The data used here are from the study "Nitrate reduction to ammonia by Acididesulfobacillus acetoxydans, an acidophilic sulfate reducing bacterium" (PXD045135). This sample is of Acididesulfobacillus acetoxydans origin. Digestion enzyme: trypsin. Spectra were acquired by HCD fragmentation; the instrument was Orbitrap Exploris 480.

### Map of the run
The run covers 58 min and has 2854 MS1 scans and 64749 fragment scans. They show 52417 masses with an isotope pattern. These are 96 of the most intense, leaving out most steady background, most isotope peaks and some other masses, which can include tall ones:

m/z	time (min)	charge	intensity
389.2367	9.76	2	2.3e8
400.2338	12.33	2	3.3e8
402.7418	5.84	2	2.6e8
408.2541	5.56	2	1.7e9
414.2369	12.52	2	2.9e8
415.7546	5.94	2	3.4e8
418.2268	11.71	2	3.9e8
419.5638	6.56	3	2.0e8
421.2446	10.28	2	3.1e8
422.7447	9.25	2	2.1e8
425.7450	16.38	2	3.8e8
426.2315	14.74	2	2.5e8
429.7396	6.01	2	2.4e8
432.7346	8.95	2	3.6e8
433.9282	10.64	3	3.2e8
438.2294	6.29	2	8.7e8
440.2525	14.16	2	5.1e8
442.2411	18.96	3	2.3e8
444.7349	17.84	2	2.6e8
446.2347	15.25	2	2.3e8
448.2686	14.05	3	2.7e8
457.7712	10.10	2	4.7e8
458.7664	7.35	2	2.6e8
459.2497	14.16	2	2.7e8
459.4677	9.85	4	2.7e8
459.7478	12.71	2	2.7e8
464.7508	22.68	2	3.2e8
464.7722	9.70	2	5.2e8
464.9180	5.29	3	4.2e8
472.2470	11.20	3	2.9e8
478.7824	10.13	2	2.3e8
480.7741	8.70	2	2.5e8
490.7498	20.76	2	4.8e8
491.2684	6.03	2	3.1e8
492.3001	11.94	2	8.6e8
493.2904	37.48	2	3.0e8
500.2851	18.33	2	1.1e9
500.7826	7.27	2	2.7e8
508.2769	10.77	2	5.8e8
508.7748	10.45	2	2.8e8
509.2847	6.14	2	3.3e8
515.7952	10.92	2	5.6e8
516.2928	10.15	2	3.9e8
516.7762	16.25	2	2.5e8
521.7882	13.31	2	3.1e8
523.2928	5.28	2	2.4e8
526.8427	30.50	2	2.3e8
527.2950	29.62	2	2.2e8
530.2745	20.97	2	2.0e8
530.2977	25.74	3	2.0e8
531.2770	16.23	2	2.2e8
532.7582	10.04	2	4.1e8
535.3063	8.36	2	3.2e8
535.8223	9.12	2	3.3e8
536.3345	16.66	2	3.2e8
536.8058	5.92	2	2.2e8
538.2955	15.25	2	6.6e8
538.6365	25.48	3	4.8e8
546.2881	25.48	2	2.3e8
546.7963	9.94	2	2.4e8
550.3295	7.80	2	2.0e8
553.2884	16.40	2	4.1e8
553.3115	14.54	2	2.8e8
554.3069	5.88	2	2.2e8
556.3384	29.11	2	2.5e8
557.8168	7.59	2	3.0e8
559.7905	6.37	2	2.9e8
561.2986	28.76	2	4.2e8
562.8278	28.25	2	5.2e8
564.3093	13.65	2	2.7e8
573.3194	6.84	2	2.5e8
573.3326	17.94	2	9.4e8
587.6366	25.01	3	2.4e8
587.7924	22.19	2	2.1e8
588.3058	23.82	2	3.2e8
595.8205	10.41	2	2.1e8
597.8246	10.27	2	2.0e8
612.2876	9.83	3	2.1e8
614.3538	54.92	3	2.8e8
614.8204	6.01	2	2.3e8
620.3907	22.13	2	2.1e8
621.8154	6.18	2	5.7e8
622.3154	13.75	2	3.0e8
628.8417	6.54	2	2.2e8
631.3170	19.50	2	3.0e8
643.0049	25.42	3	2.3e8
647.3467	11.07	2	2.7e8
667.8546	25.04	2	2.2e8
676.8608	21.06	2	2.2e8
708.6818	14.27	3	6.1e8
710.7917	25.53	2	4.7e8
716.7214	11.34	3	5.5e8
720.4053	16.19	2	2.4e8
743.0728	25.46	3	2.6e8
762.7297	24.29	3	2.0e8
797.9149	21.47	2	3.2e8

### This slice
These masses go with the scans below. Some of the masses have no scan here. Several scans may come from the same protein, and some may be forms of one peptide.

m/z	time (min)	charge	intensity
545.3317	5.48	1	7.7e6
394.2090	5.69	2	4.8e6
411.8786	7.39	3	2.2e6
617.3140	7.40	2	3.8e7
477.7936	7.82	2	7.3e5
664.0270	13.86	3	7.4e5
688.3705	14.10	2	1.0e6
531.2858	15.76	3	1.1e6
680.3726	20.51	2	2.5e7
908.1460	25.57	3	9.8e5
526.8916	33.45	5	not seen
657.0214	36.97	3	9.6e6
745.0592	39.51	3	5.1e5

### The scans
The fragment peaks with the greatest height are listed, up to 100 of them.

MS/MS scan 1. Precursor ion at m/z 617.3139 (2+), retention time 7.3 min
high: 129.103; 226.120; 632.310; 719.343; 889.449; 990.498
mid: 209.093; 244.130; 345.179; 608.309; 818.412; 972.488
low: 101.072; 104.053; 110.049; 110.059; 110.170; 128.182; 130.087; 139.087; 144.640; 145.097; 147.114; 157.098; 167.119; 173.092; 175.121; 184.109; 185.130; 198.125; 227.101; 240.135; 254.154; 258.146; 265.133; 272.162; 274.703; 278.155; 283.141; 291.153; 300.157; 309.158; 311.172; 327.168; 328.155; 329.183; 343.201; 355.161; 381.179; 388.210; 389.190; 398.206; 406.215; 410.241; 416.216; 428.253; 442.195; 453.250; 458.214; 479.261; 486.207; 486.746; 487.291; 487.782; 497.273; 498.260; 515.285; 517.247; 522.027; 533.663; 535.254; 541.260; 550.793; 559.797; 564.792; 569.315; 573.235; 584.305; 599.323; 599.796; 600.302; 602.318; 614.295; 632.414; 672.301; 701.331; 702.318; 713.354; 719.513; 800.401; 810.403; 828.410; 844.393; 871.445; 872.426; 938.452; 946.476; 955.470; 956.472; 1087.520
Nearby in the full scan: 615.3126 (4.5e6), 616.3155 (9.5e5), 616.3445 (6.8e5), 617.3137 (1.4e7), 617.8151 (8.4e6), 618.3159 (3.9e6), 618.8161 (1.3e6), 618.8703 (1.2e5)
Ion assignments: Q immonium (101.07) | M immonium (104.05) | y1-H2O (129.10) | y1-NH3 (130.09) | TA-CO internal (145.10) | y1 (147.11) | TA internal (173.09) | b2-H2O (226.12) | b2-NH3 (227.10) | b2 (244.13) | b5^2+ (258.15) | TAV internal (272.16) | y2 (278.16) | b3-H2O (327.17) | b3-NH3 (328.16) | b3 (345.18) | PEQ internal (355.16) | y3-NH3 (389.19) | b4-H2O (398.21) | y3 (406.22) | b4 (416.22) | SPEQ internal (442.20) | PEQM internal (486.21) | y9-H2O^2+ (486.75) | a5 (487.29) | b5-H2O (497.27) | b5-NH3 (498.26) | b5 (515.29) | y4-H2O (517.25) | y4 (535.25) | y10-H2O^2+ (550.79) | y10^2+ (559.80) | b6-H2O (584.31) | b6 (602.32) | precursor-H2O^2+ (608.31) | y5-H2O (614.30) | y5 (632.31) | y6-H2O (701.33) | y6-NH3 (702.32) | y6 (719.34) | y7-H2O (800.40) | b8-H2O (810.40) | y7 (818.41) | b8 (828.41) | y8-H2O (871.45) | y8-NH3 (872.43) | y8 (889.45) | b9 (956.47) | y9-H2O (972.49) | y9 (990.50) | b10 (1087.52)
Best match: DKTAVSPEQMK - 99%
Source protein: Septum site-determining protein MinD (DEACI_0055, A0A8S0VVG4)

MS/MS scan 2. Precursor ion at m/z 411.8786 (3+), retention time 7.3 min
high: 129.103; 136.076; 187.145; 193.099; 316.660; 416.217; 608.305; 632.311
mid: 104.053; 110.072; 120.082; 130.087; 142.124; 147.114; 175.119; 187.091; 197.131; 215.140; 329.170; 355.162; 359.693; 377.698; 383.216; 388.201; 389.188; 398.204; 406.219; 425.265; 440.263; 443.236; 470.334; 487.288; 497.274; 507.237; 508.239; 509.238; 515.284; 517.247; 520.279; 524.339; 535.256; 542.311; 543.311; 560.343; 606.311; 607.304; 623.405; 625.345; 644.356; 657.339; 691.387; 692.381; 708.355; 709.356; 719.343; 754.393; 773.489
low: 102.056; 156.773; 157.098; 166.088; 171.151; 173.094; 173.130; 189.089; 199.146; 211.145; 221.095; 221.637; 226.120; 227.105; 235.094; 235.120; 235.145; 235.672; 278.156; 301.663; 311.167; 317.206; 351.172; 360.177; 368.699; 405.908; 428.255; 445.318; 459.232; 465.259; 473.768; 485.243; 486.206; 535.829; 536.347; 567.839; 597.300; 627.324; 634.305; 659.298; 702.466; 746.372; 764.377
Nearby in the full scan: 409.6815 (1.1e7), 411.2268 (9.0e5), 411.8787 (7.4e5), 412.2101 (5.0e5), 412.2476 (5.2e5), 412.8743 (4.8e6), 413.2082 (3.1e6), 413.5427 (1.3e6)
The same neutral mass as scan 1, at another charge and at about the same time. Recurring here: that scan's b4, b5, y1, y2, y3, y4, y5 and y6.
Ion assignments: E immonium (102.06) | M immonium (104.05) | y1-H2O (129.10) | y1-NH3 (130.09) | y1 (147.11) | b3^2+ (173.09) | b2-H2O (226.12) | b2-NH3 (227.11) | y2 (278.16) | b6^2+ (301.66) | y5^2+ (316.66) | y6-H2O^2+ (351.17) | PEQ internal (355.16) | y6^2+ (360.18) | y3-H2O (388.20) | y3-NH3 (389.19) | b4-H2O (398.20) | y3 (406.22) | b4 (416.22) | PEQM internal (486.21) | a5 (487.29) | b5-H2O (497.27) | b5 (515.28) | y4-H2O (517.25) | y4 (535.26) | y5 (632.31) | y6 (719.34)
Best match: DKTAVSPEQMK - 99%
Source protein: Septum site-determining protein MinD (DEACI_0055, A0A8S0VVG4)
Looks chimeric with: GYVYPHHHAR (3+), giving y1 (175.12) | b2 (221.10) | y3 (383.22) | y4 (520.28) | y5 (657.34) | y6 (754.39)

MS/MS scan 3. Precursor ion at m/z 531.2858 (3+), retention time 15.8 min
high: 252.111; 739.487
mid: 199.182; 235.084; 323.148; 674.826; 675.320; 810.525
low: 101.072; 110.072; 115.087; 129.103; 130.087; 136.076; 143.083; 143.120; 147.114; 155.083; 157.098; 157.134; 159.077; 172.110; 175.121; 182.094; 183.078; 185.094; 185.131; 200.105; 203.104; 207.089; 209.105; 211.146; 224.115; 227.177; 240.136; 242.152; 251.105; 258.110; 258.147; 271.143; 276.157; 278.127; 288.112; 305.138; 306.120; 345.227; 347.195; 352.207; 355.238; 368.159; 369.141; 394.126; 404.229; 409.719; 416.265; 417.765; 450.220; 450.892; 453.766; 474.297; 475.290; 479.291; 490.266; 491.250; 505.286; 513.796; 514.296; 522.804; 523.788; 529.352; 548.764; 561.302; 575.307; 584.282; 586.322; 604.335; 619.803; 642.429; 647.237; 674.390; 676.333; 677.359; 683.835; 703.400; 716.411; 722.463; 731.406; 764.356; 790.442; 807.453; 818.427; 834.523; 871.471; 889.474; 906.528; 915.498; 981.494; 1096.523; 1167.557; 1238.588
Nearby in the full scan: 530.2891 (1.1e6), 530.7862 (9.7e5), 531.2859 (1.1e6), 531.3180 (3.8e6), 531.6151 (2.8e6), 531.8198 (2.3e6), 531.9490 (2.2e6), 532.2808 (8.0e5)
Ion assignments: Q immonium (101.07) | y1-H2O (129.10) | y1-NH3 (130.09) | y1 (147.11) | b2-H2O (185.09) | b2 (203.10) | y2-NH3 (258.15) | a3 (276.16) | y5 (490.27) | y6 (561.30) | y7 (674.39) | y8 (731.41) | y10-H2O (871.47) | y10 (889.47)
Best match: TTTTANLGTGLASAGQK - 90%
Source protein: Septum site-determining protein MinD (DEACI_0055, A0A8S0VVG4)
Looks chimeric with: NHAPLIAGLR (2+), giving y1 (175.12) | b2 (252.11) | b3 (323.15) | y3 (345.23) | y4 (416.27) | y5 (529.35) | y6 (642.43) | y7 (739.49) | y8 (810.53)

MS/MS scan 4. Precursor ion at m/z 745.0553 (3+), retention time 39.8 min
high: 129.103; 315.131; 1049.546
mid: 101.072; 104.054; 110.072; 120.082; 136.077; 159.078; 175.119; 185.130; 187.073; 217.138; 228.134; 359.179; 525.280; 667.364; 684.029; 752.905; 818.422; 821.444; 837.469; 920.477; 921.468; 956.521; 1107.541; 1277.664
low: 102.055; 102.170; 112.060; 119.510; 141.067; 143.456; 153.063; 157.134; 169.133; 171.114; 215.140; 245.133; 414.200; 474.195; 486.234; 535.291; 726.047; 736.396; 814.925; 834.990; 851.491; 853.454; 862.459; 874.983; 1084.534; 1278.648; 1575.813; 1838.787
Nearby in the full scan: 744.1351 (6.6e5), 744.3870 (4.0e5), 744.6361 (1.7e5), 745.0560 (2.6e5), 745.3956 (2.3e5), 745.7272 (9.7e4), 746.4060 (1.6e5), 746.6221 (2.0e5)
Ion assignments: Q immonium (101.07) | E immonium (102.06) | M immonium (104.05) | F immonium (120.08) | y1-H2O (129.10) | a2 (159.08) | b2 (187.07) | b3 (315.13) | LMN internal (359.18) | b4 (414.20) | y9^2+ (525.28) | y5 (667.36) | y19^3+ (726.05) | y13^2+ (752.91) | y14^2+ (818.42) | y7 (837.47) | y9 (1049.55) | y11 (1277.66)
Best match: GEQVALMNLDIPDGLMNKFK - 90%
Source protein: Septum site-determining protein MinD (DEACI_0055, A0A8S0VVG4)

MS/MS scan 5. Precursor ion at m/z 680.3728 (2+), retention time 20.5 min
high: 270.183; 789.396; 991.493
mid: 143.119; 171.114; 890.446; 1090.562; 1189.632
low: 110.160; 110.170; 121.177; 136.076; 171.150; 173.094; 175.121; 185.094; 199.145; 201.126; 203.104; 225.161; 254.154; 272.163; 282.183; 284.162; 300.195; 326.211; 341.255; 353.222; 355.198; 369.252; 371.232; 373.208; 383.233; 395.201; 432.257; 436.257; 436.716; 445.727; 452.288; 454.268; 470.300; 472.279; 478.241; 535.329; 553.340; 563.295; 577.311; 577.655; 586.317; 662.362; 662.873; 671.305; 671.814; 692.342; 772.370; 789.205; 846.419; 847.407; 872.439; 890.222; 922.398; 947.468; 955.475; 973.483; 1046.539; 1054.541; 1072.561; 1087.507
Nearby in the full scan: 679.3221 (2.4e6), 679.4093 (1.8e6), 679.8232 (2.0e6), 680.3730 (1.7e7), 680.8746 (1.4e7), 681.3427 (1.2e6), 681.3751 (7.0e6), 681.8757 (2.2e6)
Ion assignments: a2 (143.12) | b2 (171.11) | VV-CO internal (171.15) | y1 (175.12) | TT-H2O internal (185.09) | VV internal (199.15) | VT internal (201.13) | TT internal (203.10) | b3 (270.18) | VVT-H2O internal (282.18) | VVT internal (300.20) | a4 (341.26) | b4 (369.25) | y7^2+ (395.20) | y4 (432.26) | y8-H2O^2+ (436.72) | y8^2+ (445.73) | b5-H2O (452.29) | b5 (470.30) | b6-H2O (553.34) | y5 (563.30) | y11-H2O^2+ (586.32) | y6 (692.34) | y7-NH3 (772.37) | y7 (789.40) | y8-H2O (872.44) | y8 (890.45) | y9-H2O (973.48) | y9 (991.49) | y10-H2O (1072.56) | y10 (1090.56) | y11 (1189.63)
Best match: AVVVTTPEMSAVR - 99%
Source protein: Septum site-determining protein MinD (DEACI_0055, A0A8S0VVG4)

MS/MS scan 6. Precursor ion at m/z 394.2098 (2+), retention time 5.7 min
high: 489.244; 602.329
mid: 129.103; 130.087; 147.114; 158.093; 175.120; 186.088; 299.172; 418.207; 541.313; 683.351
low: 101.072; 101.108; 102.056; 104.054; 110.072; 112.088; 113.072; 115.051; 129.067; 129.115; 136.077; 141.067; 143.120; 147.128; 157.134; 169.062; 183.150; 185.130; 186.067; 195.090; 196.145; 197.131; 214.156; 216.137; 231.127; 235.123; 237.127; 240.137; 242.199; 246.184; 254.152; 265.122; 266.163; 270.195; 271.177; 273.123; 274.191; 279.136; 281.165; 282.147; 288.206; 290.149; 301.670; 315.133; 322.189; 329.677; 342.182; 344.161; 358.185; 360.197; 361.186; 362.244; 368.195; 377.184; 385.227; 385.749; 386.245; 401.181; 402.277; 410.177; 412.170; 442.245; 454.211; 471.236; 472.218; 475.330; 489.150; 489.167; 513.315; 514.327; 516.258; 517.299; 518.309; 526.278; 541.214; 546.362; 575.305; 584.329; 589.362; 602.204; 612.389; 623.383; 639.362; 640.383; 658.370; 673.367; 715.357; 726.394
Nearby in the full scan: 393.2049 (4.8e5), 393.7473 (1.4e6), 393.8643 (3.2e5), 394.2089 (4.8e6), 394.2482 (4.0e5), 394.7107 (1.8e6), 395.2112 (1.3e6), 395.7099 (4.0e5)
Ion assignments: AG-CO internal (101.07) | R-NH3 immonium (112.09) | AG internal (129.07) | R immonium (129.12) | AI-CO internal (157.13) | a2 (158.09) | b2-NH3 (169.06) | y1 (175.12) | AI internal (185.13) | b2 (186.09) | a3 (271.18) | y2-NH3 (273.12) | b3-H2O (281.17) | b3-NH3 (282.15) | y2 (290.15) | b3 (299.17) | y6^2+ (301.67) | AGAD internal (315.13) | y3-NH3 (344.16) | y3 (361.19) | y4-NH3 (401.18) | y4 (418.21) | y5-H2O (471.24) | y5-NH3 (472.22) | y5 (489.24) | y6 (602.33) | y7 (673.37)
Best match: NAIAGADR - 99%
Source protein: Septum site-determining protein MinD (DEACI_0055, A0A8S0VVG4)

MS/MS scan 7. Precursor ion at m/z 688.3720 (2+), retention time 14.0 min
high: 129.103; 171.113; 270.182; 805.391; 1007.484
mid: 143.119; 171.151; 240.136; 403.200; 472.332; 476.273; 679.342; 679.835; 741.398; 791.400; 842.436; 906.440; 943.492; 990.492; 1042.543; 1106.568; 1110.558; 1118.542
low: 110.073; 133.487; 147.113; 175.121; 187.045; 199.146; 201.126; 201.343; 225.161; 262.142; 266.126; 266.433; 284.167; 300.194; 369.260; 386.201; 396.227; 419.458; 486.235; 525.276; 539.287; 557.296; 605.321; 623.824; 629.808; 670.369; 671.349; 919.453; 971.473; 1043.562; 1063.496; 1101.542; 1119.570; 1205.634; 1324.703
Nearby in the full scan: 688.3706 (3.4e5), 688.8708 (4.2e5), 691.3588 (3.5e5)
Relative to scan 5, this peptide measures about 16.00 Da heavier. The peaks in common include scan 5's b2, b3 and y1. Moved by the same mass, divided by the ion's charge: scan 5's y7 to 805.39, y7^2+ to 403.20, y8 to 906.44, y9 to 1007.48, y10 to 1106.57.
Ion assignments: a2 (143.12) | b2 (171.11) | VV-CO internal (171.15) | y1 (175.12) | VV internal (199.15) | VT internal (201.13) | b3 (270.18) | VVT internal (300.19) | y7^2+ (403.20) | y7-CH4SO (741.40) | y7 (805.39) | y8-CH4SO (842.44) | y8 (906.44) | y9-CH4SO (943.49) | y9 (1007.48) | y10 (1106.57) | y11 (1205.63)
Best match: AVVVTTPEM[Oxidation]SAVR - 99%
Source protein: Septum site-determining protein MinD (DEACI_0055, A0A8S0VVG4)

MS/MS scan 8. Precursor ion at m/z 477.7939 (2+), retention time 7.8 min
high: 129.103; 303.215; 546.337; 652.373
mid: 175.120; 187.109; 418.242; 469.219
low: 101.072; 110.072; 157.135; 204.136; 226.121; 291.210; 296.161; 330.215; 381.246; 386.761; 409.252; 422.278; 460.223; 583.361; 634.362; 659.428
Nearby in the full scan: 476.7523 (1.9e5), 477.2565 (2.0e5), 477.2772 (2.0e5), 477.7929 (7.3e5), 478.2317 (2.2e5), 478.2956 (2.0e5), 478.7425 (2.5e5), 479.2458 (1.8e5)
Ion assignments: Q immonium (101.07) | y1 (175.12) | b3 (296.16) | y2 (303.22) | y5^2+ (330.22) | y6^2+ (386.76) | b4 (409.25) | y3 (418.24) | y7^2+ (422.28) | y4 (546.34) | b6-H2O (634.36) | b6 (652.37) | y5 (659.43)
Best match: [Gln->pyro-Glu]-QALIKDKR - 99%
Source protein: Septum site-determining protein MinD (DEACI_0055, A0A8S0VVG4)

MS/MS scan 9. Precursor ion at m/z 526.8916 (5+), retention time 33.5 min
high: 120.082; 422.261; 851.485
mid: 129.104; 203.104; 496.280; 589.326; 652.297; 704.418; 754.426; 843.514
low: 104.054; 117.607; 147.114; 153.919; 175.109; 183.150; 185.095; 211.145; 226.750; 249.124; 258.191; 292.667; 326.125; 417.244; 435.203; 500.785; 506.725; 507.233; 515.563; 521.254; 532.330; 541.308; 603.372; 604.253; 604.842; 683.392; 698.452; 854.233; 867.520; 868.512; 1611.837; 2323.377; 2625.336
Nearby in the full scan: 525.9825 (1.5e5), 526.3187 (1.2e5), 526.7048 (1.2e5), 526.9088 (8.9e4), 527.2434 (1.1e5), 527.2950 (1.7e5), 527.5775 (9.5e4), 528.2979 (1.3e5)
Ion assignments: M immonium (104.05) | F immonium (120.08) | y1-H2O (129.10) | y1 (147.11) | b5^2+ (292.67) | y10^2+ (589.33) | b11-NH3^2+ (604.84) | b6 (683.39) | b7 (754.43) | b8 (867.52)
Best match: IRGEQVALMNLDIPDGLMNKFKK - 90%
Source protein: Septum site-determining protein MinD (DEACI_0055, A0A8S0VVG4)

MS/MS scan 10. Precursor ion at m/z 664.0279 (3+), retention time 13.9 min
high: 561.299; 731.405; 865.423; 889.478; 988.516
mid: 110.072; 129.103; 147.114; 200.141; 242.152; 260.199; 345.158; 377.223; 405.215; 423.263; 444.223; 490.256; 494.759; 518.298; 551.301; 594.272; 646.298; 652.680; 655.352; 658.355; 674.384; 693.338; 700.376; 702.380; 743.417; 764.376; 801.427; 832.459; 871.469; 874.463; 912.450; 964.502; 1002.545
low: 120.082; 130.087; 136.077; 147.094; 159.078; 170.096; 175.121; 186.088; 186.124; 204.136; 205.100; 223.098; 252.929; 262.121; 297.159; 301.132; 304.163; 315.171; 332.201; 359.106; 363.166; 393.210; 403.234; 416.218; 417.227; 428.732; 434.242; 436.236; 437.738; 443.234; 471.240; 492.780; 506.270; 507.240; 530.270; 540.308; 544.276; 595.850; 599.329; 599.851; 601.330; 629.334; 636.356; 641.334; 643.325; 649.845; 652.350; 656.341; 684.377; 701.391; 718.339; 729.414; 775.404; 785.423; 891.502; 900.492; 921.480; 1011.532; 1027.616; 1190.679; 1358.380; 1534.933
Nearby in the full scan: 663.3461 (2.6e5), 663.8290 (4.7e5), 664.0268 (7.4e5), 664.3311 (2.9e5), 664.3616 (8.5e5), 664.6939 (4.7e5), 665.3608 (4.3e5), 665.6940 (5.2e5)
Compared with scan 3, this peptide measures about 398.23 Da heavier. The peaks in common include that scan's y1, y5, y6, y7, y8 and y10. Moved by the same mass: that scan's b2 to 601.33 (b7 here).
Ion assignments: y1-H2O (129.10) | y1-NH3 (130.09) | y1 (147.11) | a3 (186.12) | GLA internal (242.15) | y3-NH3 (315.17) | b9-H2O^2+ (393.21) | y4 (403.23) | b10-H2O^2+ (428.73) | y10-H2O^2+ (436.24) | b10^2+ (437.74) | y5 (490.26) | y11-H2O^2+ (492.78) | b11^2+ (494.76) | y6-NH3 (544.28) | b12^2+ (551.30) | y6 (561.30) | b7 (601.33) | b15-H2O^2+ (649.85) | precursor-NH3^3+ (658.36) | y7 (674.38) | b8-H2O (684.38) | b8 (702.38) | y8 (731.41) | b9-H2O (785.42) | y9 (832.46) | y10-H2O (871.47) | b10 (874.46) | y10 (889.48) | b11 (988.52) | y11 (1002.55)
Best match: GGVGKTTTTANLGTGLASAGQK - 98%
Source protein: Septum site-determining protein MinD (DEACI_0055, A0A8S0VVG4)
Looks chimeric with: FGGTVTAVSM[Oxidation]GGAR (2+), giving y1 (175.12) | b2 (205.10) | b3 (262.12) | b4 (363.17) | y6 (594.27) | y7 (693.34) | y8 (764.38) | y9 (865.42)

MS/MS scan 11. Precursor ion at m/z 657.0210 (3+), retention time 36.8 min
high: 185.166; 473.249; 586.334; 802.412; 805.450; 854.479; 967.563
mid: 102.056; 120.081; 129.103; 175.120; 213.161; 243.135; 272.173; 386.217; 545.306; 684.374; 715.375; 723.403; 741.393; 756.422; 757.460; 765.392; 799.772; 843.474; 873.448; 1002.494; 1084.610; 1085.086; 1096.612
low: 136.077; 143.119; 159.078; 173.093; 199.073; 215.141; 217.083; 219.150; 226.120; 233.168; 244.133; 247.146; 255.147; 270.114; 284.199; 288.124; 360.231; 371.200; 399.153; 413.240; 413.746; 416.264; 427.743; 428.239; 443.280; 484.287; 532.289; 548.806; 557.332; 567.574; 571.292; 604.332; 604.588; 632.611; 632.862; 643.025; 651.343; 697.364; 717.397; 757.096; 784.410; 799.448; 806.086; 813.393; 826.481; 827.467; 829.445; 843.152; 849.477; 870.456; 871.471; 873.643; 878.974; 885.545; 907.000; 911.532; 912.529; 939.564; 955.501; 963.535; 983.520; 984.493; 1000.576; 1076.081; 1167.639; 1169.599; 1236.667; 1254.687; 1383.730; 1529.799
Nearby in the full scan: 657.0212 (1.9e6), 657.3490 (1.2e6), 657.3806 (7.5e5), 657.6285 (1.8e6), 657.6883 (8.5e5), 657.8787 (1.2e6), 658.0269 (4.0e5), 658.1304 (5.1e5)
Ion assignments: E immonium (102.06) | a2 (159.08) | y1 (175.12) | SE-H2O internal (199.07) | LE-CO internal (215.14) | SE internal (217.08) | LE internal (243.14) | y2-NH3 (255.15) | y2 (272.17) | IIG internal (284.20) | b7^2+ (371.20) | y3 (386.22) | GLLE internal (413.24) | b8^2+ (427.74) | y4 (473.25) | b9^2+ (484.29) | b10^2+ (548.81) | b5 (571.29) | y5 (586.33) | precursor-NH3^3+ (651.34) | b6 (684.37) | y6-H2O (697.36) | y6 (715.38) | b7 (741.39) | y14^2+ (756.42) | y7 (802.41) | a8 (826.48) | b8 (854.48) | y8 (873.45) | a9 (939.56) | b9 (967.56) | y9 (1002.49) | b10 (1096.61) | b11 (1167.64) | b12-H2O (1236.67) | b12 (1254.69) | b13 (1383.73)
Best match: DADRIIGLLEASELSNPR - 99%
Source protein: Septum site-determining protein MinD (DEACI_0055, A0A8S0VVG4)
Looks chimeric with: VIFVNKLDRENANLDKVLEQLR (4+), giving b2 (213.16) | b3 (360.23) | y3 (416.26) | y4 (545.31) | y6 (757.46)

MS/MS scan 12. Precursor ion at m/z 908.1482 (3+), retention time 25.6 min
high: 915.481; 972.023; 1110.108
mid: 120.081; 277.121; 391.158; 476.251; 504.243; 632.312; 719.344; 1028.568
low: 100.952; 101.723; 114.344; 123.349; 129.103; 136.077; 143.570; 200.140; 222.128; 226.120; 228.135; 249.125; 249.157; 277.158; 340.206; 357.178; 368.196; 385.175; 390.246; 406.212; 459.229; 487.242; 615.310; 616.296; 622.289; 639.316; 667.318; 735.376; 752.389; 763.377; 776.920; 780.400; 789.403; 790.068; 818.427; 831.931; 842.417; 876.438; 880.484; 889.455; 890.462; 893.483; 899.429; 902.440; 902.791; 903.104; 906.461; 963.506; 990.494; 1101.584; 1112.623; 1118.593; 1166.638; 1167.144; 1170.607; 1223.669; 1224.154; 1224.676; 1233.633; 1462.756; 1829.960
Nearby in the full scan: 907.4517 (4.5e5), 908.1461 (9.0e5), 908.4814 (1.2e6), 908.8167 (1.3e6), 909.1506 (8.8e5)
Compared with scan 2, the neutral mass is about 1488.81 Da heavier. Recurring here: scan 2's y3, y5 and y6.
Ion assignments: F immonium (120.08) | y1-H2O (129.10) | Y immonium (136.08) | NL-CO internal (200.14) | NL internal (228.14) | a2 (249.13) | b2 (277.12) | LY internal (277.16) | ENL internal (357.18) | PAAQ internal (368.20) | b3 (391.16) | y3 (406.21) | a4 (476.25) | y9-NH3^2+ (487.24) | b4 (504.24) | y5 (632.31) | a5 (639.32) | b5 (667.32) | y6 (719.34) | b6-NH3 (763.38) | b6 (780.40) | y7 (818.43) | y8 (889.46) | b7 (893.48) | y17-H2O^2+ (906.46) | y17^2+ (915.48) | y18-NH3^2+ (963.51) | y18^2+ (972.02) | y9 (990.49) | y19^2+ (1028.57) | y20-NH3^2+ (1101.58) | y20^2+ (1110.11) | y10 (1118.59) | y21^2+ (1166.64) | y21^2+ iso1 (1167.14) | y22^2+ (1223.67) | y11 (1233.63) | y13 (1462.76) | y17 (1829.96)
Best match: FENLYLLPAAQTKDKTAVSPEQMK - 99%
Source protein: Septum site-determining protein MinD (DEACI_0055, A0A8S0VVG4)

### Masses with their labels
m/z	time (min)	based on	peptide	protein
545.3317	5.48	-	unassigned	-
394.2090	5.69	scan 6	NAIAGADR	Septum site-determining protein MinD (A0A8S0VVG4)
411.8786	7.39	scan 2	DKTAVSPEQMK	Septum site-determining protein MinD (A0A8S0VVG4)
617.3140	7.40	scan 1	DKTAVSPEQMK	Septum site-determining protein MinD (A0A8S0VVG4)
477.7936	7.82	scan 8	[Gln->pyro-Glu]-QALIKDKR	Septum site-determining protein MinD (A0A8S0VVG4)
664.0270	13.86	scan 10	GGVGKTTTTANLGTGLASAGQK	Septum site-determining protein MinD (A0A8S0VVG4)
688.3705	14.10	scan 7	AVVVTTPEM[Oxidation]SAVR	Septum site-determining protein MinD (A0A8S0VVG4)
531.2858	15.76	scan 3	TTTTANLGTGLASAGQK	Septum site-determining protein MinD (A0A8S0VVG4)
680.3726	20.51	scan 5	AVVVTTPEMSAVR	Septum site-determining protein MinD (A0A8S0VVG4)
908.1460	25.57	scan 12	FENLYLLPAAQTKDKTAVSPEQMK	Septum site-determining protein MinD (A0A8S0VVG4)
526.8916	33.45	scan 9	IRGEQVALMNLDIPDGLMNKFKK	Septum site-determining protein MinD (A0A8S0VVG4)
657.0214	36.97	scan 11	DADRIIGLLEASELSNPR	Septum site-determining protein MinD (A0A8S0VVG4)
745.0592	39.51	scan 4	GEQVALMNLDIPDGLMNKFK	Septum site-determining protein MinD (A0A8S0VVG4)

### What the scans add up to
- Scans 1, 2, 3, 4, 5, 6, 7, 8, 9, 10, 11 and 12: 10 peptides of Septum site-determining protein MinD (DEACI_0055, A0A8S0VVG4). These scans cover residues 12-33, 72-103, 130-168 and 237-259 of its 264 residues.